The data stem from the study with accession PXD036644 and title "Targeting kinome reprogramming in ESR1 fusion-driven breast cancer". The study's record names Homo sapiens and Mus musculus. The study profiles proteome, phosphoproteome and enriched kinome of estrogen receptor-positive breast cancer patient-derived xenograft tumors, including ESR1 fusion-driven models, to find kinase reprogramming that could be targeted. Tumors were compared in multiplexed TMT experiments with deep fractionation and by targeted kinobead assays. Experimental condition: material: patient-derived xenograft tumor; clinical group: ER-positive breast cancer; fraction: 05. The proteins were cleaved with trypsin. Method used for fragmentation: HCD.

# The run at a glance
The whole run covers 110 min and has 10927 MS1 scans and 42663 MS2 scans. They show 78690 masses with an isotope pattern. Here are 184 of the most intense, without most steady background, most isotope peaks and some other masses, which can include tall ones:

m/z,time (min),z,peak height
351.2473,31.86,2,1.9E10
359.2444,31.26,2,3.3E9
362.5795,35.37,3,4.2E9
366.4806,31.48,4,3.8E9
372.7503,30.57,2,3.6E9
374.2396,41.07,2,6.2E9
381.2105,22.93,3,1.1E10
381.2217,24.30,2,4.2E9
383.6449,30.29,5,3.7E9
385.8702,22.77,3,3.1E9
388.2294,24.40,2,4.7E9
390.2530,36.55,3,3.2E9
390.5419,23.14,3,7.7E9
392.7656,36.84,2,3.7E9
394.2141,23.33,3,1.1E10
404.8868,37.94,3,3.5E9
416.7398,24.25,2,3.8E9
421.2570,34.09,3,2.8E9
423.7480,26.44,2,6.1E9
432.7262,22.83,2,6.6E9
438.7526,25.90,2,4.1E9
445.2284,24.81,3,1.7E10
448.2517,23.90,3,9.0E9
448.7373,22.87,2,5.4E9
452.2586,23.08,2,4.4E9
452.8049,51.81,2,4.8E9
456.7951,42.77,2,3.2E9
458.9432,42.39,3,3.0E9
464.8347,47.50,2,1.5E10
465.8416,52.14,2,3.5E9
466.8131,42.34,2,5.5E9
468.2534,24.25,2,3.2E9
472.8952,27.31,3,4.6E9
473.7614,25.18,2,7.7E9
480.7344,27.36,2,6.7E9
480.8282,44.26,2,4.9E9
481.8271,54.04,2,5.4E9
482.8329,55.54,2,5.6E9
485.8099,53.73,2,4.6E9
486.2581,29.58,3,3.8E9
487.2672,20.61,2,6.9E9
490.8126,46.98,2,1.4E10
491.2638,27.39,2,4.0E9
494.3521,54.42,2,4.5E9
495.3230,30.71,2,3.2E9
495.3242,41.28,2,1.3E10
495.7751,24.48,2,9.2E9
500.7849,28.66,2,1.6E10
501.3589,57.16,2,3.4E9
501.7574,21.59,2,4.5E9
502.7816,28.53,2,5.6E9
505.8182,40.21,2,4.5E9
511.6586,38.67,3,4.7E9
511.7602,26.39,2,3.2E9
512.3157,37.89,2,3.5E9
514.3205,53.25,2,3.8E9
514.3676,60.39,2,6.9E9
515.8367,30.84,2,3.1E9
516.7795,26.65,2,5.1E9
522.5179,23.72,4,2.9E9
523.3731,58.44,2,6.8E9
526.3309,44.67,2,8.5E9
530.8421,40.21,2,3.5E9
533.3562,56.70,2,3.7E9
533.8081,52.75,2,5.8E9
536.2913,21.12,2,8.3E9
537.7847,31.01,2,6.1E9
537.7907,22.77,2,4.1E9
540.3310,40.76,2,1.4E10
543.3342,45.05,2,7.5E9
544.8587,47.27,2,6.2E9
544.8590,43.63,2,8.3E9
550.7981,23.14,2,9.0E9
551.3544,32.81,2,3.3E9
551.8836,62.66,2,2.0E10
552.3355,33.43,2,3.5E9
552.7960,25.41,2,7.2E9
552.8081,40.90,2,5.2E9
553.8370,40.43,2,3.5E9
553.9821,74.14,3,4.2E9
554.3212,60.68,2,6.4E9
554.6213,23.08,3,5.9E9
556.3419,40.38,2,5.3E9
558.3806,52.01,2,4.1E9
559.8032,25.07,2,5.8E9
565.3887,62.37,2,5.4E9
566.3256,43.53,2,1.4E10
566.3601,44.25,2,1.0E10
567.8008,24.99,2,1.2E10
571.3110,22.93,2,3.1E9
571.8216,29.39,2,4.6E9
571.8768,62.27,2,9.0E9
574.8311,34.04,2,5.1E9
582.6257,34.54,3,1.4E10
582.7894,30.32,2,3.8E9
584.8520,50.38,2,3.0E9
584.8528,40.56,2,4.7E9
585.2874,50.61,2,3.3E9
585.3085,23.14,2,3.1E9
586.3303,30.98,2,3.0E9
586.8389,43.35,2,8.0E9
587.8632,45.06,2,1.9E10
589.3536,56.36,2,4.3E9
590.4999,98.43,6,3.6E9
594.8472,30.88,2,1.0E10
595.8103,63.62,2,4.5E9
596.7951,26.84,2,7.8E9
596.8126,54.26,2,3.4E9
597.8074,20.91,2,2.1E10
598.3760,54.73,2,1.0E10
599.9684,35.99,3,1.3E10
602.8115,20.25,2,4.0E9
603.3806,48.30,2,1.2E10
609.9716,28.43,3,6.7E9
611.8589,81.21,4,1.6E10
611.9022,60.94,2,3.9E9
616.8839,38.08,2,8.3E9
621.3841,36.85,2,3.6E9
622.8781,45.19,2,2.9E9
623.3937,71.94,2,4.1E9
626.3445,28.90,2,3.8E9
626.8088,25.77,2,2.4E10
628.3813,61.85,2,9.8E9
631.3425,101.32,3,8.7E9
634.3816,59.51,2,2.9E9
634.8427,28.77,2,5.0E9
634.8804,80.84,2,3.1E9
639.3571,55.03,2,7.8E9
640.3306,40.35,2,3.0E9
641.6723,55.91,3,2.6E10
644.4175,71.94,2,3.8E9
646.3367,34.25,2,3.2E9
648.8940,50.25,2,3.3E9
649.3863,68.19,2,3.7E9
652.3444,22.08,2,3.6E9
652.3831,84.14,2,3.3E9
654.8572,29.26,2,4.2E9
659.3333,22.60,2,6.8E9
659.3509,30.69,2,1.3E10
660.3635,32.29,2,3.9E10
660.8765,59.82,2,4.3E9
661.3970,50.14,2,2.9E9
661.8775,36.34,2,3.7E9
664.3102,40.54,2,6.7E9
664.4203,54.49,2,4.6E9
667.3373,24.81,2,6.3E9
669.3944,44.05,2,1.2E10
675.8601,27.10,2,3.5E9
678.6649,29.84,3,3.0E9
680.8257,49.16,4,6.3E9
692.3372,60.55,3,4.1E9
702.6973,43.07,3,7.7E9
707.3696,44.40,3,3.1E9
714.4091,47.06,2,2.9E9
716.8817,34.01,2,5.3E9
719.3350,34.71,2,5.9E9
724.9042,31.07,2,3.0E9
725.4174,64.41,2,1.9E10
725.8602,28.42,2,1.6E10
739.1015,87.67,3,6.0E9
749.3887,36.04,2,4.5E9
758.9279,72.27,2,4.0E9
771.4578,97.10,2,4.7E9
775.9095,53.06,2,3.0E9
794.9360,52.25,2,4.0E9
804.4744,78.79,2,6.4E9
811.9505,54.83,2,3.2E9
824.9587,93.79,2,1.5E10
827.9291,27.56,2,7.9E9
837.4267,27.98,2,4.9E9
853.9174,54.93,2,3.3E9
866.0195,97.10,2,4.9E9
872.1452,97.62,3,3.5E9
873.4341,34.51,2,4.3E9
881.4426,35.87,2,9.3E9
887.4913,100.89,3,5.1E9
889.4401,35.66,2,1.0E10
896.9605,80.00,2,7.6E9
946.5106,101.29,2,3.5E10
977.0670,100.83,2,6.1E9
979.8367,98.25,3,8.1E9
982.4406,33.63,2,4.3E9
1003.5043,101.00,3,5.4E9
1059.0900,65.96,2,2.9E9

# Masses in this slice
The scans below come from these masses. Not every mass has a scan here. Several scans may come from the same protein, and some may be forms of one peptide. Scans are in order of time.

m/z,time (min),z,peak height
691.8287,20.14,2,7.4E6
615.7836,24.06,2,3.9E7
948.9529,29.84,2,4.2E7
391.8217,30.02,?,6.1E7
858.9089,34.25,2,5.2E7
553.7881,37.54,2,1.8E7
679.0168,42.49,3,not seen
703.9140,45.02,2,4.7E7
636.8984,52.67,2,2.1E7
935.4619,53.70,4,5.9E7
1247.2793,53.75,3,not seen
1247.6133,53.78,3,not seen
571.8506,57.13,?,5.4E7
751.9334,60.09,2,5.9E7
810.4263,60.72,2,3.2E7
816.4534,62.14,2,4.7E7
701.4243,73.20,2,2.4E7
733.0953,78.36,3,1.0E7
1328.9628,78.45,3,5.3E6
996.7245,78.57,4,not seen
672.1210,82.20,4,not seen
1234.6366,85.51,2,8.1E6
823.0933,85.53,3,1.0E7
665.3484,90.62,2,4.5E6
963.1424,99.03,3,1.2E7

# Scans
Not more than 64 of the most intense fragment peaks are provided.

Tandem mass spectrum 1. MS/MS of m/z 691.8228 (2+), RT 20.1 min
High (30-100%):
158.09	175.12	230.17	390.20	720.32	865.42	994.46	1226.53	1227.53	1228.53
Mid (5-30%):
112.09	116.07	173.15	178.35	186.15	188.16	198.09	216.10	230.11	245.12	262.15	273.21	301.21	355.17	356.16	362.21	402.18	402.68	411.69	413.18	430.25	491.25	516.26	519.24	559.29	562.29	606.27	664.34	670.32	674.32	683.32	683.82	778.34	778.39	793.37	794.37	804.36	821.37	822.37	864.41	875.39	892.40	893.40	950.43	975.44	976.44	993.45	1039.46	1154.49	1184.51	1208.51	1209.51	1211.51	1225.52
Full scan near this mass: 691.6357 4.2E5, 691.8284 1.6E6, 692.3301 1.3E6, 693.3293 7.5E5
Sequence: [TMT6plex]-C[Carbamidomethyl]ESNTATQSR (confidence 90%)
Protein: Protein furry homolog (FRY, Q5TBA9)
Ions assigned:
| m/z | ion |
|---|---|
| 112.09 | Imm-R-NH3 |
| 158.09 | y1-NH3 |
| 175.12 | y1 |
| 230.17 | tag ion |
| 245.12 | y2-NH3 |
| 262.15 | y2 |
| 362.21 | a1 |
| 390.20 | b1 |
| 519.24 | b2 |
| 562.29 | y5 |
| 606.27 | b3 |
| 720.32 | b4 |
| 793.37 | a5 |
| 821.37 | b5 |
| 864.41 | y8 |
| 892.40 | b6 |
| 975.44 | b7-H2O |
| 993.45 | b7 |

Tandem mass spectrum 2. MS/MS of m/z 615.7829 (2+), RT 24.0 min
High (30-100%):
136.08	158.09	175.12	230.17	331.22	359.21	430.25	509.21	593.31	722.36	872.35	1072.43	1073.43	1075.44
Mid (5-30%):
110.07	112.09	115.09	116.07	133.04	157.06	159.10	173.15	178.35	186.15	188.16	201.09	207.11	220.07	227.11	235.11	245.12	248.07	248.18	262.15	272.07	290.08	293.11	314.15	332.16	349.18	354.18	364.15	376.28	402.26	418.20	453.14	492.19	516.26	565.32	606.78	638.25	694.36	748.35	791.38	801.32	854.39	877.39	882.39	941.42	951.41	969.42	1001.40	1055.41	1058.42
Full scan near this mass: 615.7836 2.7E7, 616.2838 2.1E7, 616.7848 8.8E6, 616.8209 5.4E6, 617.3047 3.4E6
Sequence: [TMT6plex]-EAYEC[Carbamidomethyl]SSR (confidence 99%)
Protein: Zinc finger CCCH domain-containing protein 7B (ZC3H7B, Q9UGR2)
Ions assigned:
| m/z | ion |
|---|---|
| 112.09 | Imm-R-NH3 |
| 133.04 | Imm-C(cam) |
| 136.08 | Imm-Y |
| 158.09 | y1-NH3 |
| 175.12 | y1 |
| 207.11 | internal-AY-CO |
| 220.07 | internal-C[Carbamidomethyl]S-CO |
| 230.17 | tag ion |
| 235.11 | internal-AY |
| 245.12 | y2-NH3 |
| 248.07 | internal-C[Carbamidomethyl]S |
| 262.15 | y2 |
| 272.07 | internal-EC[Carbamidomethyl]-H2O |
| 290.08 | internal-EC[Carbamidomethyl] |
| 293.11 | internal-YE |
| 331.22 | a1 |
| 332.16 | y3-NH3 |
| 349.18 | y3 |
| 359.21 | b1 |
| 364.15 | internal-AYE |
| 402.26 | a2 |
| 430.25 | b2 |
| 453.14 | internal-YEC[Carbamidomethyl] |
| 492.19 | y4-NH3 |
| 509.21 | y4 |
| 565.32 | a3 |
| 593.31 | b3 |
| 606.78 | parent-H2O++ |
| 638.25 | y5 |
| 694.36 | a4 |
| 722.36 | b4 |
| 801.32 | y6 |
| 854.39 | a5 |
| 872.35 | y7 |
| 882.39 | b5 |
| 941.42 | a6 |
| 951.41 | b6-H2O |
| 969.42 | b6 |

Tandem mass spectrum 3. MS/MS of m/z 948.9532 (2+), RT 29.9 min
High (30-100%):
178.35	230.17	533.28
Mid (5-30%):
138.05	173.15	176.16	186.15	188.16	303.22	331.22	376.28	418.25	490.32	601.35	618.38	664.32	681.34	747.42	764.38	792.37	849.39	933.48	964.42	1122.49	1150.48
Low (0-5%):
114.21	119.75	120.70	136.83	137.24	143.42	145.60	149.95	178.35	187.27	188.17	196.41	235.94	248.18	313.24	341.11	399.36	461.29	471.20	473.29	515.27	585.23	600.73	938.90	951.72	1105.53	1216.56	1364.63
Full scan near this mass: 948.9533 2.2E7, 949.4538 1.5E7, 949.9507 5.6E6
Sequence: [TMT6plex]-TSDMQGDGEEQNK[TMT6plex] (confidence 99%)
Protein: 14-3-3 protein epsilon (YWHAE, P62258)
Ions assigned:
| m/z | ion |
|---|---|
| 230.17 | tag ion |
| 303.22 | a1 |
| 331.22 | b1 |
| 376.28 | y1 |
| 418.25 | b2 |
| 473.29 | y2-NH3 |
| 490.32 | y2 |
| 515.27 | b3-H2O |
| 533.28 | b3 |
| 601.35 | y3-NH3 |
| 618.38 | y3 |
| 664.32 | b4 |
| 747.42 | y4 |
| 764.38 | a5 |
| 792.37 | b5 |
| 849.39 | b6 |
| 933.48 | y6 |
| 964.42 | b7 |
| 1105.53 | y8 |
| 1122.49 | a9 |
| 1150.48 | b9 |
| 1216.56 | y9-NH3 |
| 1364.63 | y10 |

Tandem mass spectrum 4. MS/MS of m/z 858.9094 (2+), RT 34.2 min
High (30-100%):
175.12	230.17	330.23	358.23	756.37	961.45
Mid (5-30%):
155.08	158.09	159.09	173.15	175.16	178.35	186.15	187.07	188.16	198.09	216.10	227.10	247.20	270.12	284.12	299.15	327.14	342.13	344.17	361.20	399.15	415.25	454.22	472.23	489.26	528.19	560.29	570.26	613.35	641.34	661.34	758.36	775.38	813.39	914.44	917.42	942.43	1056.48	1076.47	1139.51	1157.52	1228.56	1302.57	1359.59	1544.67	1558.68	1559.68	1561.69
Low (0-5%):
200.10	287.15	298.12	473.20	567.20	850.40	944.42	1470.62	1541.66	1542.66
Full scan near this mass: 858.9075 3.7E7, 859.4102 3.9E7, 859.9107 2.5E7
Sequence: [TMT6plex]-QGPEDGENTAQWR (confidence 99%)
Protein: Presenilin-2 (PSEN2, P49810)
Ions assigned:
| m/z | ion |
|---|---|
| 155.08 | internal-GP |
| 158.09 | y1-NH3 |
| 159.09 | Imm-W |
| 175.12 | y1 |
| 187.07 | internal-GE |
| 198.09 | internal-NT-H2O |
| 200.10 | internal-AQ |
| 216.10 | internal-NT |
| 227.10 | internal-PE |
| 230.17 | tag ion |
| 284.12 | internal-GPE |
| 330.23 | a1 |
| 342.13 | internal-PED |
| 344.17 | y2-NH3 |
| 358.23 | b1 |
| 361.20 | y2 |
| 399.15 | internal-GPED |
| 415.25 | b2 |
| 472.23 | y3-NH3 |
| 489.26 | y3 |
| 528.19 | internal-PEDGE |
| 560.29 | y4 |
| 613.35 | a4 |
| 641.34 | b4 |
| 661.34 | y5 |
| 756.37 | b5 |
| 758.36 | y6-NH3 |
| 775.38 | y6 |
| 813.39 | b6 |
| 850.40 | parent-NH3++ |
| 914.44 | a7 |
| 942.43 | b7 |
| 944.42 | y8-NH3 |
| 961.45 | y8 |
| 1056.48 | b8 |
| 1076.47 | y9 |
| 1139.51 | b9-H2O |
| 1157.52 | b9 |
| 1228.56 | b10 |
| 1302.57 | y11 |
| 1359.59 | y12 |

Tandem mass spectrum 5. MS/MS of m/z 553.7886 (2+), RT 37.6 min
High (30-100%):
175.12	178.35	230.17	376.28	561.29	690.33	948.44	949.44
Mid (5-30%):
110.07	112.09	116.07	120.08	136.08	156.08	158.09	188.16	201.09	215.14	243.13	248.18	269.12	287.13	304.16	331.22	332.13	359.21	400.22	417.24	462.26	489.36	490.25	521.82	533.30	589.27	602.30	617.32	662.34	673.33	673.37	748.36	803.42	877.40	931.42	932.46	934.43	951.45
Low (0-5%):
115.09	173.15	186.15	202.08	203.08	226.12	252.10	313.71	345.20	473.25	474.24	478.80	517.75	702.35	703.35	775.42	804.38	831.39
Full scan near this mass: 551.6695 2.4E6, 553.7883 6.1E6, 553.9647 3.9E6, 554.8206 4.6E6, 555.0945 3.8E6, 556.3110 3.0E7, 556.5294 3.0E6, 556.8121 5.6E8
Sequence: [TMT6plex]-EMAELER (confidence 99%)
Protein: COMM domain-containing protein 5 (Commd5, Q8R395, Mus musculus)
Ions assigned:
| m/z | ion |
|---|---|
| 112.09 | Imm-R-NH3 |
| 158.09 | y1-NH3 |
| 175.12 | y1 |
| 201.09 | internal-AE |
| 203.08 | internal-MA |
| 215.14 | internal-EL-CO |
| 230.17 | tag ion |
| 243.13 | internal-EL |
| 287.13 | y2-NH3 |
| 304.16 | y2 |
| 331.22 | a1 |
| 332.13 | internal-MAE |
| 359.21 | b1 |
| 400.22 | y3-NH3 |
| 417.24 | y3 |
| 462.26 | a2 |
| 490.25 | b2 |
| 533.30 | a3 |
| 561.29 | b3 |
| 617.32 | y5 |
| 662.34 | a4 |
| 690.33 | b4 |
| 748.36 | y6 |
| 775.42 | a5 |
| 803.42 | b5 |
| 932.46 | b6 |

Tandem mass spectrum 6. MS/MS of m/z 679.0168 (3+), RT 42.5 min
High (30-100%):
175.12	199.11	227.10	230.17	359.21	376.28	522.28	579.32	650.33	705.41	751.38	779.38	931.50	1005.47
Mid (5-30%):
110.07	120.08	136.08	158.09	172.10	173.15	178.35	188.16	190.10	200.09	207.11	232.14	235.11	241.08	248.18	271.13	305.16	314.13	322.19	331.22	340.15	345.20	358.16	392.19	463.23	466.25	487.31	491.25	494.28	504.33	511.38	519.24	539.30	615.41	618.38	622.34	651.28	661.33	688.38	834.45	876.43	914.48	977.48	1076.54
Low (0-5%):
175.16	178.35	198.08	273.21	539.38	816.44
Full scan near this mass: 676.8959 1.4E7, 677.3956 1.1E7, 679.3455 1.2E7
Sequence: [TMT6plex]-EYQEPEVPESNQK[TMT6plex] (confidence 99%)
Protein: Dual specificity protein kinase TTK (TTK, P33981)
Ions assigned:
| m/z | ion |
|---|---|
| 136.08 | Imm-Y |
| 199.11 | internal-EP-CO |
| 227.10 | internal-EP |
| 230.17 | tag ion |
| 314.13 | internal-PES |
| 331.22 | a1 |
| 359.21 | b1 |
| 376.28 | y1 |
| 466.25 | y6++ |
| 487.31 | y2-NH3 |
| 494.28 | a2 |
| 504.33 | y2 |
| 522.28 | b2 |
| 618.38 | y3 |
| 622.34 | a3 |
| 650.33 | b3 |
| 688.38 | y4-NH3 |
| 705.41 | y4 |
| 751.38 | a4 |
| 779.38 | b4 |
| 816.44 | y5-H2O |
| 834.45 | y5 |
| 876.43 | b5 |
| 914.48 | y6-NH3 |
| 931.50 | y6 |
| 977.48 | a6 |
| 1005.47 | b6 |

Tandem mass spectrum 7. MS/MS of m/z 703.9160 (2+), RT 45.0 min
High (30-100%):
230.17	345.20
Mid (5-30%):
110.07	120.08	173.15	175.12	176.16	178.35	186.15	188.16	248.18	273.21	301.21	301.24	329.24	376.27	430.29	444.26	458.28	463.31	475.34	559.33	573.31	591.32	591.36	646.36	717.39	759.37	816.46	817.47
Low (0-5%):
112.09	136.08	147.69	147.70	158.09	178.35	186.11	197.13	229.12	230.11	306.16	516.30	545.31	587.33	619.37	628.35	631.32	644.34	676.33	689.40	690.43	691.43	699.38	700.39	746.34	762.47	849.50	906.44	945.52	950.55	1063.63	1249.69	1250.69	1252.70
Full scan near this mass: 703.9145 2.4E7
Sequence: [TMT6plex]-DITSAVQSK[TMT6plex] (confidence 99%)
Protein: Nuclear receptor coactivator 6 (NCOA6, Q14686)
Ions assigned:
| m/z | ion |
|---|---|
| 230.17 | tag ion |
| 345.20 | b1 |
| 376.27 | y1 |
| 430.29 | a2 |
| 458.28 | b2 |
| 463.31 | y2 |
| 559.33 | b3 |
| 591.36 | y3 |
| 628.35 | b4-H2O |
| 646.36 | b4 |
| 689.40 | a5 |
| 690.43 | y4 |
| 699.38 | b5-H2O |
| 717.39 | b5 |
| 816.46 | b6 |

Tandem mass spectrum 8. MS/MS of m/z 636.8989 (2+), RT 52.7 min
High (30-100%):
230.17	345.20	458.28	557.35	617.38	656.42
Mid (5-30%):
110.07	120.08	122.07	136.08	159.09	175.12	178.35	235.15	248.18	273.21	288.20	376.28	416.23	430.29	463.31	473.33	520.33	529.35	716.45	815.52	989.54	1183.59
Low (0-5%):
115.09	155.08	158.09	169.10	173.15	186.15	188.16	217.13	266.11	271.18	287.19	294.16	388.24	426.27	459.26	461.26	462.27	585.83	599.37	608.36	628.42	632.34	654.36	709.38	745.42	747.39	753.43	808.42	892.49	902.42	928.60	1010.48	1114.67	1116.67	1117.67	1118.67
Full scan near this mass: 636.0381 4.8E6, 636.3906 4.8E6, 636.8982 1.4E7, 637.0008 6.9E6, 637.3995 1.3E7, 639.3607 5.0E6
Sequence: [TMT6plex]-DLVVPGSK[TMT6plex] (confidence 99%)
Protein: Dual specificity protein kinase TTK (TTK, P33981)
Ions assigned:
| m/z | ion |
|---|---|
| 155.08 | internal-PG |
| 230.17 | tag ion |
| 345.20 | b1 |
| 376.28 | y1 |
| 430.29 | a2 |
| 458.28 | b2 |
| 463.31 | y2 |
| 520.33 | y3 |
| 529.35 | a3 |
| 557.35 | b3 |
| 599.37 | y4-H2O |
| 617.38 | y4 |
| 628.42 | a4 |
| 656.42 | b4 |
| 716.45 | y5 |
| 815.52 | y6 |
| 928.60 | y7 |

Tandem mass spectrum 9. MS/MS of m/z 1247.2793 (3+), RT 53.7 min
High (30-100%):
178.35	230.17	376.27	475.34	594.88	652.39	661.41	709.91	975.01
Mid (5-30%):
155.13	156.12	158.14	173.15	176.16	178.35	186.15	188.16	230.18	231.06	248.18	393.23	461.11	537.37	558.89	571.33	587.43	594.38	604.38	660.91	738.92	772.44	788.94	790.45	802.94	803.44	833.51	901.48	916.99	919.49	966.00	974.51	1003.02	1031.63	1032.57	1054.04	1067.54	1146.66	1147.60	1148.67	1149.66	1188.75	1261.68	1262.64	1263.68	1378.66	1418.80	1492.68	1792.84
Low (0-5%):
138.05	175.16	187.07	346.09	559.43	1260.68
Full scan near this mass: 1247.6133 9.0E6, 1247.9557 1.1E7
Sequence: [TMT6plex]-K[TMT6plex]K[TMT6plex]EDDDGEIDDGEIDDDDLEEGEVK[TMT6plex] selected as M+1 (confidence 99%)
Protein: Zinc finger CCCH domain-containing protein 18 (ZC3H18, Q86VM9)
Ions assigned:
| m/z | ion |
|---|---|
| 187.07 | internal-GE |
| 230.17 | tag ion |
| 231.06 | internal-DD |
| 346.09 | internal-DDD |
| 376.27 | y1 |
| 461.11 | internal-DDDD |
| 475.34 | y2 |
| 537.37 | b3++ |
| 559.43 | a1 |
| 587.43 | b1 |
| 594.88 | b4++ |
| 604.38 | y3 |
| 652.39 | b5++ |
| 661.41 | y4 |
| 709.91 | b6++ |
| 772.44 | y5-H2O |
| 790.45 | y5 |
| 802.94 | b8++ |
| 803.44 | b8++ isotope |
| 901.48 | y6-H2O |
| 916.99 | b10++ |
| 919.49 | y6 |
| 966.00 | b11-NH3++ |
| 974.51 | b11++ |
| 975.01 | b11++ isotope |
| 1003.02 | b12++ |
| 1032.57 | y7 |
| 1067.54 | b13++ |
| 1147.60 | y8 |
| 1188.75 | b4 |
| 1262.64 | y9 |
| 1418.80 | b6 |
| 1492.68 | y11 |

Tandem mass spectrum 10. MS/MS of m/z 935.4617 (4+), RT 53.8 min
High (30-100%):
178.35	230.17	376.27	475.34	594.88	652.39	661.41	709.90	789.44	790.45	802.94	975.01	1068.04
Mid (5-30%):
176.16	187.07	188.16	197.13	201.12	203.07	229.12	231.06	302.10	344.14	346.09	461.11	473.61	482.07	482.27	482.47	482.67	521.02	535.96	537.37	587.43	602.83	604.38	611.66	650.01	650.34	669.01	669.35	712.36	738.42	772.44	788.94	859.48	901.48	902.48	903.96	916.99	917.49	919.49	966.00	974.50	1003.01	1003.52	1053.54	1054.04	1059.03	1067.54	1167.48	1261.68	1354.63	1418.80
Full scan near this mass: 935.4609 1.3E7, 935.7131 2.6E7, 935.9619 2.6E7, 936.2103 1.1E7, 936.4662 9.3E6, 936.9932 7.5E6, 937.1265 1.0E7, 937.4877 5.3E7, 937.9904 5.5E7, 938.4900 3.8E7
Sequence: [TMT6plex]-K[TMT6plex]K[TMT6plex]EDDDGEIDDGEIDDDDLEEGEVK[TMT6plex] (confidence 99%)
Protein: Zinc finger CCCH domain-containing protein 18 (ZC3H18, Q86VM9)
Ions assigned:
| m/z | ion |
|---|---|
| 187.07 | internal-GE |
| 201.12 | internal-ID-CO |
| 203.07 | internal-DD-CO |
| 229.12 | internal-ID |
| 230.17 | tag ion |
| 231.06 | internal-DD |
| 302.10 | internal-DGE |
| 344.14 | internal-IDD |
| 346.09 | internal-DDD |
| 376.27 | y1 |
| 461.11 | internal-DDDD |
| 473.61 | b6+++ |
| 475.34 | y2 |
| 537.37 | b3++ |
| 587.43 | b1 |
| 594.88 | b4++ |
| 604.38 | y3 |
| 611.66 | b10+++ |
| 650.01 | b11+++ |
| 650.34 | b11+++ isotope |
| 652.39 | b5++ |
| 661.41 | y4 |
| 669.01 | b12+++ |
| 669.35 | b12+++ isotope |
| 709.90 | b6++ |
| 738.42 | b7++ |
| 772.44 | y5-H2O |
| 790.45 | y5 |
| 802.94 | b8++ |
| 859.48 | b9++ |
| 901.48 | y6-H2O |
| 916.99 | b10++ |
| 917.49 | b10++ isotope |
| 919.49 | y6 |
| 974.50 | b11++ |
| 975.01 | b11++ isotope |
| 1003.01 | b12++ |
| 1003.52 | b12++ isotope |
| 1059.03 | b13-NH3++ |
| 1067.54 | b13++ |
| 1068.04 | b13++ isotope |
| 1418.80 | b6 |

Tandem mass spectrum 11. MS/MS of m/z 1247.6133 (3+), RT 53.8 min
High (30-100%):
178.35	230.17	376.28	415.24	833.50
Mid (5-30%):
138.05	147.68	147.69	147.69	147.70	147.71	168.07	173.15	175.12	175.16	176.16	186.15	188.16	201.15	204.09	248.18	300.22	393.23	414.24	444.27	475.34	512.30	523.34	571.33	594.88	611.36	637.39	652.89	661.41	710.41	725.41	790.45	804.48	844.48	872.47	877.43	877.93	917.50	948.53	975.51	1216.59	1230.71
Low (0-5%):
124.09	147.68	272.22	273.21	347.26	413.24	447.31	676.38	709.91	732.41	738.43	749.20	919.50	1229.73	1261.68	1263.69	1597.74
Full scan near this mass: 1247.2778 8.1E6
Sequence: [TMT6plex]-K[TMT6plex]K[TMT6plex]EDDDGEIDDGEIDDDDLEEGEVK[TMT6plex] selected as M+2 (confidence 90%)
Protein: Zinc finger CCCH domain-containing protein 18 (ZC3H18, Q86VM9)
Ions assigned:
| m/z | ion |
|---|---|
| 230.17 | tag ion |
| 376.28 | y1 |
| 475.34 | y2 |
| 594.88 | b4++ |
| 661.41 | y4 |
| 709.91 | b6++ |
| 710.41 | b6++ isotope |
| 738.43 | b7++ |
| 790.45 | y5 |
| 919.50 | y6 |

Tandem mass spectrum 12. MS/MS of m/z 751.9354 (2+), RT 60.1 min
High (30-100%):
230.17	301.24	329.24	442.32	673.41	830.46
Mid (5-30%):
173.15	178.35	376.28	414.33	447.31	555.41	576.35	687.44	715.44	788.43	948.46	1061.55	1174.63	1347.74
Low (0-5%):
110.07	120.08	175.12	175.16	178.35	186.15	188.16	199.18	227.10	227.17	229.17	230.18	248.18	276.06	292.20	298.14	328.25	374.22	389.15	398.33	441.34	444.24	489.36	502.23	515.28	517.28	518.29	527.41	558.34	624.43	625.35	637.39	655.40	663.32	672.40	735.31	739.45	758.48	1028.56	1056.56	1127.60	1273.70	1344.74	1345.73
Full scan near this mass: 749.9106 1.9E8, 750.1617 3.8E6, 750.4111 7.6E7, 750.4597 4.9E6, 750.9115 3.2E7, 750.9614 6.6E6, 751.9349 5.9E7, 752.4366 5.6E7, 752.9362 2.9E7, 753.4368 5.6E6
Sequence: [TMT6plex]-VLLC[Carbamidomethyl]DPEAK[TMT6plex] (confidence 99%)
Protein: Protein RRP5 homolog (PDCD11, Q14690)
Ions assigned:
| m/z | ion |
|---|---|
| 199.18 | internal-LL-CO |
| 227.10 | internal-PE |
| 227.17 | internal-LL |
| 230.17 | tag ion |
| 276.06 | internal-C[Carbamidomethyl]D |
| 298.14 | internal-PEA |
| 301.24 | a1 |
| 329.24 | b1 |
| 376.28 | y1 |
| 389.15 | internal-LC[Carbamidomethyl]D |
| 414.33 | a2 |
| 442.32 | b2 |
| 447.31 | y2 |
| 502.23 | internal-LLC[Carbamidomethyl]D |
| 527.41 | a3 |
| 555.41 | b3 |
| 558.34 | y3-H2O |
| 576.35 | y3 |
| 655.40 | y4-H2O |
| 673.41 | y4 |
| 687.44 | a4 |
| 715.44 | b4 |
| 788.43 | y5 |
| 830.46 | b5 |
| 948.46 | y6 |
| 1028.56 | a7 |
| 1056.56 | b7 |
| 1061.55 | y7 |
| 1127.60 | b8 |
| 1174.63 | y8 |

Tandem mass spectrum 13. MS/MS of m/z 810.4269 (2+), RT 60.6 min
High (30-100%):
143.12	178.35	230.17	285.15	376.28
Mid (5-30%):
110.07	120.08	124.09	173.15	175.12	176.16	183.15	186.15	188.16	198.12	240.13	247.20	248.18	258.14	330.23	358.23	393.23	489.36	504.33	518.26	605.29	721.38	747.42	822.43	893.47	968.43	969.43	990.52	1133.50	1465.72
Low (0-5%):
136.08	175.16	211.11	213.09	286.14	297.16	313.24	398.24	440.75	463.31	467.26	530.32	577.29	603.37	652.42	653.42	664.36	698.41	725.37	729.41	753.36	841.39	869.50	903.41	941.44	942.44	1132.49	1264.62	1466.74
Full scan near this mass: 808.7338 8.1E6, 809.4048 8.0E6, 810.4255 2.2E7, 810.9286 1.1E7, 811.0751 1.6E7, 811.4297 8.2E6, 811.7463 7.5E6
Sequence: [TMT6plex]-QC[Carbamidomethyl]SFSEYLK[TMT6plex] (confidence 99%)
Protein: Rab proteins geranylgeranyltransferase component A 2 (CHML, P26374)
Ions assigned:
| m/z | ion |
|---|---|
| 120.08 | Imm-F |
| 136.08 | Imm-Y |
| 230.17 | tag ion |
| 330.23 | a1 |
| 358.23 | b1 |
| 376.28 | y1 |
| 489.36 | y2 |
| 518.26 | b2 |
| 577.29 | a3 |
| 605.29 | b3 |
| 652.42 | y3 |
| 968.43 | b6 |
| 969.43 | b6 isotope |

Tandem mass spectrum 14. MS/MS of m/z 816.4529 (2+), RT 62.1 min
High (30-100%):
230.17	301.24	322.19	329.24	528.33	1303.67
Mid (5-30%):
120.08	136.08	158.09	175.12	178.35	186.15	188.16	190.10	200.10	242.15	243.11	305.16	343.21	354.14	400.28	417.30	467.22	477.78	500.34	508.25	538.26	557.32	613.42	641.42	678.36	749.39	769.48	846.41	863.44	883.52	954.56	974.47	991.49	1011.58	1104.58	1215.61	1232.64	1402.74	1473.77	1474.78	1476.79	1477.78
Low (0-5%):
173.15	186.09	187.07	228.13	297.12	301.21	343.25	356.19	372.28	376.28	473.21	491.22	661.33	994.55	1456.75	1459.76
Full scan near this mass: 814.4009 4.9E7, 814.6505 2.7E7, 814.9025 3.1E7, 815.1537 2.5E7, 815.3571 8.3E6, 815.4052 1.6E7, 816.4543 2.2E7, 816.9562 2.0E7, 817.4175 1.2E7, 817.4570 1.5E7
Sequence: [TMT6plex]-VAQIQNAGLGEFR (confidence 99%)
Protein: Pre-mRNA-splicing factor ISY1 homolog (ISY1, Q9ULR0)
Ions assigned:
| m/z | ion |
|---|---|
| 120.08 | Imm-F |
| 158.09 | y1-NH3 |
| 175.12 | y1 |
| 186.09 | internal-NA |
| 187.07 | internal-GE |
| 200.10 | internal-AQ |
| 228.13 | internal-GLG |
| 230.17 | tag ion |
| 242.15 | internal-QI |
| 243.11 | internal-QN |
| 301.24 | a1 |
| 305.16 | y2-NH3 |
| 322.19 | y2 |
| 329.24 | b1 |
| 356.19 | internal-IQN |
| 372.28 | a2 |
| 400.28 | b2 |
| 491.22 | y4-NH3 |
| 500.34 | a3 |
| 508.25 | y4 |
| 528.33 | b3 |
| 613.42 | a4 |
| 641.42 | b4 |
| 661.33 | y6-NH3 |
| 678.36 | y6 |
| 749.39 | y7 |
| 769.48 | b5 |
| 846.41 | y8-NH3 |
| 863.44 | y8 |
| 883.52 | b6 |
| 954.56 | b7 |
| 974.47 | y9-NH3 |
| 991.49 | y9 |
| 994.55 | b8-NH3 |
| 1011.58 | b8 |
| 1104.58 | y10 |
| 1215.61 | y11-NH3 |
| 1232.64 | y11 |
| 1303.67 | y12 |

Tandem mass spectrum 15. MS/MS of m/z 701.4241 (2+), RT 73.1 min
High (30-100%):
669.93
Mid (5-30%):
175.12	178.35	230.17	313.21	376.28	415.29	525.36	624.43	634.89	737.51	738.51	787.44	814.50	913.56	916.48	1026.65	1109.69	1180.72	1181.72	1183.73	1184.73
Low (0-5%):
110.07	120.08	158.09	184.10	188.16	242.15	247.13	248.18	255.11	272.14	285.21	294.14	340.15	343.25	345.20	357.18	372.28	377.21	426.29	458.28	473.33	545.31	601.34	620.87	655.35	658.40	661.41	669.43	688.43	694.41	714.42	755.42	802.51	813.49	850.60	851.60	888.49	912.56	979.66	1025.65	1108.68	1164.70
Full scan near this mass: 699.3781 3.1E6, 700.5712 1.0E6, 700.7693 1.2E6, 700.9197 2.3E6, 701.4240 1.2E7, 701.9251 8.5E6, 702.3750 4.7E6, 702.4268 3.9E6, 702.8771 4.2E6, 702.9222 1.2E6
Sequence: [TMT6plex]-M[Oxidation]LVVLLQANR (confidence 90%)
Protein: Annexin A5 (ANXA5, P08758)
Ions assigned:
| m/z | ion |
|---|---|
| 158.09 | y1-NH3 |
| 175.12 | y1 |
| 230.17 | tag ion |
| 272.14 | y2-NH3 |
| 377.21 | b1 |
| 426.29 | b2-CH4SO |
| 525.36 | b3-CH4SO |
| 601.34 | y5 |
| 624.43 | b4-CH4SO |
| 669.43 | parent-CH4SO++ |
| 688.43 | b4 |
| 714.42 | y6 |
| 737.51 | b5-CH4SO |
| 813.49 | y7 |
| 850.60 | b6-CH4SO |
| 912.56 | y8 |
| 1025.65 | y9 |

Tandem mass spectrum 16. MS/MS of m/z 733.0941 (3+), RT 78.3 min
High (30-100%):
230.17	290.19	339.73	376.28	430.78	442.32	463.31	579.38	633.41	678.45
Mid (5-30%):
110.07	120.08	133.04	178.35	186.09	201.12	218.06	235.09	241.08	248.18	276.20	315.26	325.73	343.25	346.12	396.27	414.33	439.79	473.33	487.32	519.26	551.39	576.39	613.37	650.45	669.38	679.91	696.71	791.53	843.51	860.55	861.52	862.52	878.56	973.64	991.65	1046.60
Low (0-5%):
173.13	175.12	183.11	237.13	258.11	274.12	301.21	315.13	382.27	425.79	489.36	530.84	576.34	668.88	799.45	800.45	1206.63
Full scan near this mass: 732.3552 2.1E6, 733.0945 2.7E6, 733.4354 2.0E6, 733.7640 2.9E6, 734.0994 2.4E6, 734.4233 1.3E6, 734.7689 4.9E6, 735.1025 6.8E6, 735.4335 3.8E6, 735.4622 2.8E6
Sequence: [TMT6plex]-LVHVLSLC[Carbamidomethyl]GQEVGLSK[TMT6plex] (confidence 99%)
Protein: Protein furry homolog (FRY, Q5TBA9)
Ions assigned:
| m/z | ion |
|---|---|
| 110.07 | Imm-H |
| 133.04 | Imm-C(cam) |
| 173.13 | internal-LS-CO |
| 183.11 | internal-LS-H2O |
| 186.09 | internal-GQ |
| 201.12 | internal-LS |
| 218.06 | internal-C[Carbamidomethyl]G |
| 230.17 | tag ion |
| 237.13 | internal-VH |
| 258.11 | internal-QE |
| 274.12 | internal-LC[Carbamidomethyl] |
| 290.19 | b3++ |
| 315.13 | internal-GQE |
| 315.26 | a1 |
| 339.73 | b4++ |
| 343.25 | b1 |
| 346.12 | internal-C[Carbamidomethyl]GQ |
| 376.28 | y1 |
| 396.27 | b5++ |
| 414.33 | a2 |
| 430.78 | b6-H2O++ |
| 439.79 | b6++ |
| 442.32 | b2 |
| 463.31 | y2 |
| 487.32 | b7-H2O++ |
| 551.39 | a3 |
| 576.34 | b8++ |
| 576.39 | y3 |
| 579.38 | b3 |
| 633.41 | y4 |
| 650.45 | a4 |
| 668.88 | b10++ |
| 669.38 | b10++ isotope |
| 678.45 | b4 |
| 791.53 | b5 |
| 843.51 | y6-H2O |
| 860.55 | b6-H2O |
| 861.52 | y6 |
| 862.52 | y6 isotope |
| 878.56 | b6 |
| 973.64 | b7-H2O |
| 991.65 | b7 |
| 1046.60 | y8 |
| 1206.63 | y9 |

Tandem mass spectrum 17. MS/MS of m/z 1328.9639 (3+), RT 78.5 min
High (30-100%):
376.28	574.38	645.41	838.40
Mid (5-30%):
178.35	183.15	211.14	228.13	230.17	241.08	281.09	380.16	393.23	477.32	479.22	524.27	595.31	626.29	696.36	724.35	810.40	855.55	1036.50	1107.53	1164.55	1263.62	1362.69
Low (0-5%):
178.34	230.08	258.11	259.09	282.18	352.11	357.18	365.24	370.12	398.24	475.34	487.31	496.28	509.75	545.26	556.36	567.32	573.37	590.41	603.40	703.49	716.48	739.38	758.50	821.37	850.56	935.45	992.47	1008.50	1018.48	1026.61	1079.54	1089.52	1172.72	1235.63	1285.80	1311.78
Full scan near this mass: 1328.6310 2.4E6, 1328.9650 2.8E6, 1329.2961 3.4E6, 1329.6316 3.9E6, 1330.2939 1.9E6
Sequence: [TMT6plex]-YMAENPTAGVVQEEEEDNLEYDSDGNPIAPTK[TMT6plex] selected as M+1 (confidence 95%)
Protein: ATP-dependent RNA helicase DDX42 (DDX42, Q86XP3)
Ions assigned:
| m/z | ion |
|---|---|
| 183.15 | internal-PI-CO |
| 211.14 | internal-PI |
| 228.13 | internal-VQ |
| 230.08 | internal-DN |
| 230.17 | tag ion |
| 241.08 | internal-EE-H2O |
| 258.11 | internal-QE |
| 259.09 | internal-EE |
| 282.18 | internal-PIA |
| 357.18 | internal-VQE |
| 365.24 | a1 |
| 376.28 | y1 |
| 393.23 | b1 |
| 477.32 | y2 |
| 496.28 | a2 |
| 524.27 | b2 |
| 556.36 | y3-H2O |
| 567.32 | a3 |
| 574.38 | y3 |
| 595.31 | b3 |
| 645.41 | y4 |
| 696.36 | a4 |
| 724.35 | b4 |
| 758.50 | y5 |
| 810.40 | a5 |
| 821.37 | b5-NH3 |
| 838.40 | b5 |
| 855.55 | y6 |
| 935.45 | b6 |
| 1008.50 | a7 |
| 1018.48 | b7-H2O |
| 1026.61 | y8 |
| 1036.50 | b7 |
| 1079.54 | a8 |
| 1089.52 | b8-H2O |
| 1107.53 | b8 |
| 1164.55 | b9 |
| 1235.63 | a10 |
| 1263.62 | b10 |
| 1362.69 | b11 |

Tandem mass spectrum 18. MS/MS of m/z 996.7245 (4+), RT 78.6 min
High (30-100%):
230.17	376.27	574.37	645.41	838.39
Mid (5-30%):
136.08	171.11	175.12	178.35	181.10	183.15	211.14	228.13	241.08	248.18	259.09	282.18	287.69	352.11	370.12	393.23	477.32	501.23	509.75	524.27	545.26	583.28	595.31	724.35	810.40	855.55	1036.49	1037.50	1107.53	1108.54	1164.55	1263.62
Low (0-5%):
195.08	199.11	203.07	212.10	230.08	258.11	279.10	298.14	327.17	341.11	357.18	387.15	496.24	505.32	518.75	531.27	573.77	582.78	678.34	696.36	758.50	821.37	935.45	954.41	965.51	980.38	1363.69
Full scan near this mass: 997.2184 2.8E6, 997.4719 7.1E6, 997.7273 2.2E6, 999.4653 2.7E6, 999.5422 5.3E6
Sequence: [TMT6plex]-YMAENPTAGVVQEEEEDNLEYDSDGNPIAPTK[TMT6plex] (confidence 99%)
Protein: ATP-dependent RNA helicase DDX42 (DDX42, Q86XP3)
Ions assigned:
| m/z | ion |
|---|---|
| 136.08 | Imm-Y |
| 171.11 | internal-PT-CO |
| 181.10 | internal-PT-H2O |
| 183.15 | internal-PI-CO |
| 199.11 | internal-PT |
| 203.07 | internal-DS |
| 211.14 | internal-PI |
| 212.10 | internal-NP |
| 228.13 | internal-VQ |
| 230.08 | internal-DN |
| 230.17 | tag ion |
| 241.08 | internal-EE-H2O |
| 258.11 | internal-QE |
| 259.09 | internal-EE |
| 279.10 | internal-YD |
| 282.18 | internal-PIA |
| 287.69 | y3++ |
| 327.17 | internal-PTAG |
| 357.18 | internal-VQE |
| 376.27 | y1 |
| 387.15 | internal-QEE |
| 393.23 | b1 |
| 477.32 | y2 |
| 524.27 | b2 |
| 574.37 | y3 |
| 595.31 | b3 |
| 645.41 | y4 |
| 696.36 | a4 |
| 724.35 | b4 |
| 758.50 | y5 |
| 810.40 | a5 |
| 821.37 | b5-NH3 |
| 838.39 | b5 |
| 855.55 | y6 |
| 935.45 | b6 |
| 1036.49 | b7 |
| 1037.50 | b7 isotope |
| 1107.53 | b8 |
| 1108.54 | b8 isotope |
| 1164.55 | b9 |
| 1263.62 | b10 |

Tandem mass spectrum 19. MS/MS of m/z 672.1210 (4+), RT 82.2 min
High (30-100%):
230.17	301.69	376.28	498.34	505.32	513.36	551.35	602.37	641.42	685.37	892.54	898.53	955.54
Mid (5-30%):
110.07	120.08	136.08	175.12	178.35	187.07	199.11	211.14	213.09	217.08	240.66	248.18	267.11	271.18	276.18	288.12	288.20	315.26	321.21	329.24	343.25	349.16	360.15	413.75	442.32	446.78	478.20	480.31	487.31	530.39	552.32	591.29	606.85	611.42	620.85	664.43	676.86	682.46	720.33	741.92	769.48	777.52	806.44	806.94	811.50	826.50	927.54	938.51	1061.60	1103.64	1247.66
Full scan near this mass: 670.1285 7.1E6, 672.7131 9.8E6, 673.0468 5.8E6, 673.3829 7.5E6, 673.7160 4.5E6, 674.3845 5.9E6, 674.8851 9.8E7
Sequence: [TMT6plex]-LHAIIDPNHEIEFPDIPEK[TMT6plex] (confidence 99%)
Protein: Dual specificity protein kinase TTK (TTK, P33981)
Ions assigned:
| m/z | ion |
|---|---|
| 110.07 | Imm-H |
| 120.08 | Imm-F |
| 211.14 | internal-IP |
| 213.09 | internal-DP |
| 230.17 | tag ion |
| 240.66 | b2++ |
| 267.11 | internal-HE |
| 276.18 | b3++ |
| 301.69 | y3++ |
| 315.26 | a1 |
| 343.25 | b1 |
| 349.16 | internal-PNH |
| 360.15 | internal-FPD |
| 376.28 | y1 |
| 446.78 | b6++ |
| 478.20 | internal-PNHE |
| 480.31 | b2 |
| 487.31 | y2-H2O |
| 505.32 | y2 |
| 551.35 | b3 |
| 552.32 | b8++ |
| 591.29 | internal-PNHEI |
| 602.37 | y3 |
| 620.85 | b9++ |
| 664.43 | b4 |
| 676.86 | b10-NH3++ |
| 685.37 | b10++ |
| 720.33 | internal-PNHEIE |
| 741.92 | b11++ |
| 777.52 | b5 |
| 806.44 | b12++ |
| 806.94 | b12++ isotope |
| 892.54 | b6 |
| 1103.64 | b8 |

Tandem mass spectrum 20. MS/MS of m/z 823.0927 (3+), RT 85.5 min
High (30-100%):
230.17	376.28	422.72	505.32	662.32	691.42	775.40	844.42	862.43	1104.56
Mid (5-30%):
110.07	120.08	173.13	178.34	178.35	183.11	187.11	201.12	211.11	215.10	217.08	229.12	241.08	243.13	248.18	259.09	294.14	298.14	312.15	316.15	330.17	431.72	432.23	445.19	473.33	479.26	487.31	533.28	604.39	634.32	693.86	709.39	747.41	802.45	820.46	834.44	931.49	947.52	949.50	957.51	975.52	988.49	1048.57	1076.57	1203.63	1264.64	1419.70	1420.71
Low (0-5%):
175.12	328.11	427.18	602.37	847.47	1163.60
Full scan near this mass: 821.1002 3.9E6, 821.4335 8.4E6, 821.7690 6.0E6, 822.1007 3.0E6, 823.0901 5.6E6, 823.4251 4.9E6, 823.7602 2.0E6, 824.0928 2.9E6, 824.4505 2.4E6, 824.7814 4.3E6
Sequence: [TMT6plex]-SDTEISLEVTDVEESVEK[TMT6plex] (confidence 99%)
Protein: Rab proteins geranylgeranyltransferase component A 2 (CHML, P26374)
Ions assigned:
| m/z | ion |
|---|---|
| 173.13 | internal-IS-CO |
| 183.11 | internal-IS-H2O |
| 187.11 | internal-SV |
| 201.12 | internal-IS |
| 211.11 | internal-EV-H2O |
| 215.10 | internal-DV |
| 217.08 | internal-DT |
| 229.12 | internal-EV |
| 230.17 | tag ion |
| 241.08 | internal-EE-H2O |
| 243.13 | internal-EI |
| 259.09 | internal-EE |
| 298.14 | internal-VTD-H2O |
| 312.15 | internal-EIS-H2O |
| 316.15 | internal-VTD |
| 330.17 | internal-EIS |
| 376.28 | y1 |
| 432.23 | b2 |
| 445.19 | internal-EVTD |
| 487.31 | y2-H2O |
| 505.32 | y2 |
| 533.28 | b3 |
| 604.39 | y3 |
| 634.32 | a4 |
| 662.32 | b4 |
| 691.42 | y4 |
| 747.41 | a5 |
| 775.40 | b5 |
| 802.45 | y5-H2O |
| 820.46 | y5 |
| 834.44 | a6 |
| 844.42 | b6-H2O |
| 862.43 | b6 |
| 931.49 | y6-H2O |
| 947.52 | a7 |
| 949.50 | y6 |
| 957.51 | b7-H2O |
| 975.52 | b7 |
| 1048.57 | y7 |
| 1076.57 | a8 |
| 1104.56 | b8 |
| 1163.60 | y8 |
| 1203.63 | b9 |
| 1264.64 | y9 |
| 1419.70 | b11 |
| 1420.71 | b11 isotope |

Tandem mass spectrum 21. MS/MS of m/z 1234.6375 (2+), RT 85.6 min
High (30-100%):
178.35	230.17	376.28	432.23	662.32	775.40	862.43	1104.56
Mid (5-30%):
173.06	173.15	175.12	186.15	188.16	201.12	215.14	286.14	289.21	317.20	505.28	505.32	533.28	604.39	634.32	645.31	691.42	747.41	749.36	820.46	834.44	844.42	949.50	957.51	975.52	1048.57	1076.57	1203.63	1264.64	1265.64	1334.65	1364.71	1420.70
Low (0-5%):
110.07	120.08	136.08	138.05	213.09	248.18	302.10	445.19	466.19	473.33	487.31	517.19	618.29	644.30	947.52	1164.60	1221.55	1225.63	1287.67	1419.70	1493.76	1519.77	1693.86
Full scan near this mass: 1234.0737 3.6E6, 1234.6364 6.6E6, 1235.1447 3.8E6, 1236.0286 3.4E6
Sequence: [TMT6plex]-SDTEISLEVTDVEESVEK[TMT6plex] selected as M+1 (confidence 99%)
Protein: Rab proteins geranylgeranyltransferase component A 2 (CHML, P26374)
Ions assigned:
| m/z | ion |
|---|---|
| 201.12 | internal-IS |
| 230.17 | tag ion |
| 289.21 | a1 |
| 317.20 | b1 |
| 376.28 | y1 |
| 432.23 | b2 |
| 445.19 | internal-EVTD |
| 487.31 | y2-H2O |
| 505.28 | a3 |
| 505.32 | y2 |
| 533.28 | b3 |
| 604.39 | y3 |
| 634.32 | a4 |
| 644.30 | b4-H2O |
| 645.31 | b4-H2O isotope |
| 662.32 | b4 |
| 691.42 | y4 |
| 747.41 | a5 |
| 775.40 | b5 |
| 820.46 | y5 |
| 834.44 | a6 |
| 844.42 | b6-H2O |
| 862.43 | b6 |
| 947.52 | a7 |
| 949.50 | y6 |
| 957.51 | b7-H2O |
| 975.52 | b7 |
| 1048.57 | y7 |
| 1076.57 | a8 |
| 1104.56 | b8 |
| 1203.63 | b9 |
| 1225.63 | parent-NH3++ |
| 1264.64 | y9 |
| 1265.64 | y9 isotope |
| 1419.70 | b11 |
| 1420.70 | b11 isotope |

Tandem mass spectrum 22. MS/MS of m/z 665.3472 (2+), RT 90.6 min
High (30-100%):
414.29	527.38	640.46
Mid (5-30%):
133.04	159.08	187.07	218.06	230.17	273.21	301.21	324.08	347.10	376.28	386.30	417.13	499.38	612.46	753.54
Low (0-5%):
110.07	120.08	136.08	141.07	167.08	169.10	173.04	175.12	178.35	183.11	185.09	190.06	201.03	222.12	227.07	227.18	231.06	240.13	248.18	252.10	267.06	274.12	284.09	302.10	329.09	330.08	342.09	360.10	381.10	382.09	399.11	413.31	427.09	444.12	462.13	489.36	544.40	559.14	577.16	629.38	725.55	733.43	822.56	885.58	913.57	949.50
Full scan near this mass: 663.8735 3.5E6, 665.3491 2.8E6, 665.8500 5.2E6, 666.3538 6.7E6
Sequence: [TMT6plex]-ALLLLC[Carbamidomethyl]GEDD[Dehydrated] (confidence 45%); alternatively [TMT6plex]-ALLLLC[Carbamidomethyl]GED[Dehydrated]D (confidence 40%)
Too few site-determining ions to place the modification firmly.
Protein: Annexin A5 (ANXA5, P08758)
Ions assigned, assuming the first:
| m/z | ion |
|---|---|
| 133.04 | Imm-C(cam) |
| 159.08 | internal-GE-CO |
| 187.07 | internal-GE |
| 190.06 | internal-C[Carbamidomethyl]G-CO |
| 218.06 | internal-C[Carbamidomethyl]G |
| 227.18 | internal-LL |
| 230.17 | tag ion |
| 231.06 | y2 |
| 273.21 | a1 |
| 274.12 | internal-LC[Carbamidomethyl] |
| 284.09 | internal-GED-H2O |
| 301.21 | b1 |
| 302.10 | internal-GED |
| 329.09 | internal-C[Carbamidomethyl]GE-H2O |
| 342.09 | y3-H2O |
| 347.10 | internal-C[Carbamidomethyl]GE |
| 360.10 | y3 |
| 386.30 | a2 |
| 399.11 | y4-H2O |
| 414.29 | b2 |
| 417.13 | y4 |
| 462.13 | internal-C[Carbamidomethyl]GED |
| 499.38 | a3 |
| 527.38 | b3 |
| 559.14 | y5-H2O |
| 577.16 | y5 |
| 612.46 | a4 |
| 640.46 | b4 |
| 725.55 | a5 |
| 753.54 | b5 |
| 885.58 | a6 |
| 913.57 | b6 |

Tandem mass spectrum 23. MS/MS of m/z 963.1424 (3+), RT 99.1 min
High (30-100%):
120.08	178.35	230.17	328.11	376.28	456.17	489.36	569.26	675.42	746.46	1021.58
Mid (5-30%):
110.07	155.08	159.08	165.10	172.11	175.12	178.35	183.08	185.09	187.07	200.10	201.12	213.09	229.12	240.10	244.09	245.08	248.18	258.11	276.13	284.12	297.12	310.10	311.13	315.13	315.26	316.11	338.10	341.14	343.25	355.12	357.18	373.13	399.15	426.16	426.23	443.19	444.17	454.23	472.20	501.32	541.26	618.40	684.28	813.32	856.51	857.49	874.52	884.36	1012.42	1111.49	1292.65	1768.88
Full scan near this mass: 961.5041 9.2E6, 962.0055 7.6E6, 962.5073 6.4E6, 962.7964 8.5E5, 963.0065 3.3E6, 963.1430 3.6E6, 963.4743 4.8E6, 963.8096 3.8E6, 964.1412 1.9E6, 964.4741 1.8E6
Sequence: DPDAGIDEAQVEQDAQALFQAGELK[TMT6plex] (confidence 99%)
Protein: Annexin A5 (ANXA5, P08758)
Ions assigned:
| m/z | ion |
|---|---|
| 120.08 | Imm-F |
| 159.08 | internal-DA-CO |
| 172.11 | internal-AQ-CO |
| 185.09 | a2 |
| 187.07 | internal-DA |
| 200.10 | internal-AQ |
| 201.12 | internal-ID-CO |
| 213.09 | b2 |
| 229.12 | internal-ID |
| 230.17 | tag ion |
| 240.10 | internal-EQ-H2O |
| 244.09 | internal-QD |
| 245.08 | internal-DE |
| 258.11 | internal-EQ |
| 276.13 | internal-FQ |
| 284.12 | internal-PDA |
| 310.10 | b3-H2O |
| 315.13 | internal-QDA |
| 316.11 | internal-DEA |
| 328.11 | b3 |
| 341.14 | internal-PDAG |
| 355.12 | internal-EQD-H2O |
| 357.18 | internal-QVE |
| 373.13 | internal-EQD |
| 376.28 | y1 |
| 399.15 | b4 |
| 443.19 | internal-QDAQ |
| 444.17 | internal-DEAQ |
| 454.23 | internal-PDAGI |
| 456.17 | b5 |
| 472.20 | internal-VEQD |
| 489.36 | y2 |
| 541.26 | a6 |
| 569.26 | b6 |
| 618.40 | y3 |
| 675.42 | y4 |
| 684.28 | b7 |
| 746.46 | y5 |
| 813.32 | b8 |
| 856.51 | y6-H2O |
| 857.49 | y6-NH3 |
| 874.52 | y6 |
| 884.36 | b9 |
| 1012.42 | b10 |
| 1021.58 | y7 |
| 1111.49 | b11 |

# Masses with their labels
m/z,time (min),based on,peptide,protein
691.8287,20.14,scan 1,[TMT6plex]-C[Carbamidomethyl]ESNTATQSR,FRY
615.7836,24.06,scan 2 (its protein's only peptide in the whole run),[TMT6plex]-EAYEC[Carbamidomethyl]SSR,ZC3H7B (rests on one peptide)
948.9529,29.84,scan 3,[TMT6plex]-TSDMQGDGEEQNK[TMT6plex],YWHAE
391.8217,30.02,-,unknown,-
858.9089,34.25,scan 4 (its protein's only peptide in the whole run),[TMT6plex]-QGPEDGENTAQWR,PSEN2 (rests on one peptide)
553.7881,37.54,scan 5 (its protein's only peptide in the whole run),[TMT6plex]-EMAELER,Commd5 (rests on one peptide)
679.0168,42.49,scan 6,[TMT6plex]-EYQEPEVPESNQK[TMT6plex],TTK
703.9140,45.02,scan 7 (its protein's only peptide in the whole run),[TMT6plex]-DITSAVQSK[TMT6plex],NCOA6 (rests on one peptide)
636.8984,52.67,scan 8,[TMT6plex]-DLVVPGSK[TMT6plex],TTK
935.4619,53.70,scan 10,[TMT6plex]-K[TMT6plex]K[TMT6plex]EDDDGEIDDGEIDDDDLEEGEVK[TMT6plex],ZC3H18
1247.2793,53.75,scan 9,[TMT6plex]-K[TMT6plex]K[TMT6plex]EDDDGEIDDGEIDDDDLEEGEVK[TMT6plex] selected as M+1,ZC3H18
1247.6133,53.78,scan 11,[TMT6plex]-K[TMT6plex]K[TMT6plex]EDDDGEIDDGEIDDDDLEEGEVK[TMT6plex] selected as M+2,ZC3H18
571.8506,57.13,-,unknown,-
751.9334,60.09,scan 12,[TMT6plex]-VLLC[Carbamidomethyl]DPEAK[TMT6plex],PDCD11
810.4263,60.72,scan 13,[TMT6plex]-QC[Carbamidomethyl]SFSEYLK[TMT6plex],CHML
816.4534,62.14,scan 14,[TMT6plex]-VAQIQNAGLGEFR,ISY1
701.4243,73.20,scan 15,[TMT6plex]-M[Oxidation]LVVLLQANR,ANXA5
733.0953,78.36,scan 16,[TMT6plex]-LVHVLSLC[Carbamidomethyl]GQEVGLSK[TMT6plex],FRY
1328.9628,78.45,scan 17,[TMT6plex]-YMAENPTAGVVQEEEEDNLEYDSDGNPIAPTK[TMT6plex] selected as M+1,DDX42
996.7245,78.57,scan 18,[TMT6plex]-YMAENPTAGVVQEEEEDNLEYDSDGNPIAPTK[TMT6plex],DDX42
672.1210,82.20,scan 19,[TMT6plex]-LHAIIDPNHEIEFPDIPEK[TMT6plex],TTK
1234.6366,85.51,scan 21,[TMT6plex]-SDTEISLEVTDVEESVEK[TMT6plex] selected as M+1,CHML
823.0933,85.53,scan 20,[TMT6plex]-SDTEISLEVTDVEESVEK[TMT6plex],CHML
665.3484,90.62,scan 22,[TMT6plex]-ALLLLC[Carbamidomethyl]GEDD[Dehydrated] (site uncertain),ANXA5
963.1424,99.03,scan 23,DPDAGIDEAQVEQDAQALFQAGELK[TMT6plex],ANXA5

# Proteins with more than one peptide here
- Scans 1 and 16: 2 peptides of Protein furry homolog (FRY, Q5TBA9). These scans cover residues 420-429 and 2397-2412 of its 3013 residues.
- Scans 6, 8 and 19: 3 peptides of Dual specificity protein kinase TTK (TTK, P33981). These scans cover residues 308-315, 373-385 and 744-762 of its 857 residues.
- Scans 13, 20 and 21: 2 peptides of Rab proteins geranylgeranyltransferase component A 2 (CHML, P26374). These scans cover residues 161-178 and 319-327 of its 656 residues.
- Scans 15, 22 and 23: 3 peptides of Annexin A5 (ANXA5, P08758). These scans cover residues 152-186 and 311-320 of its 320 residues.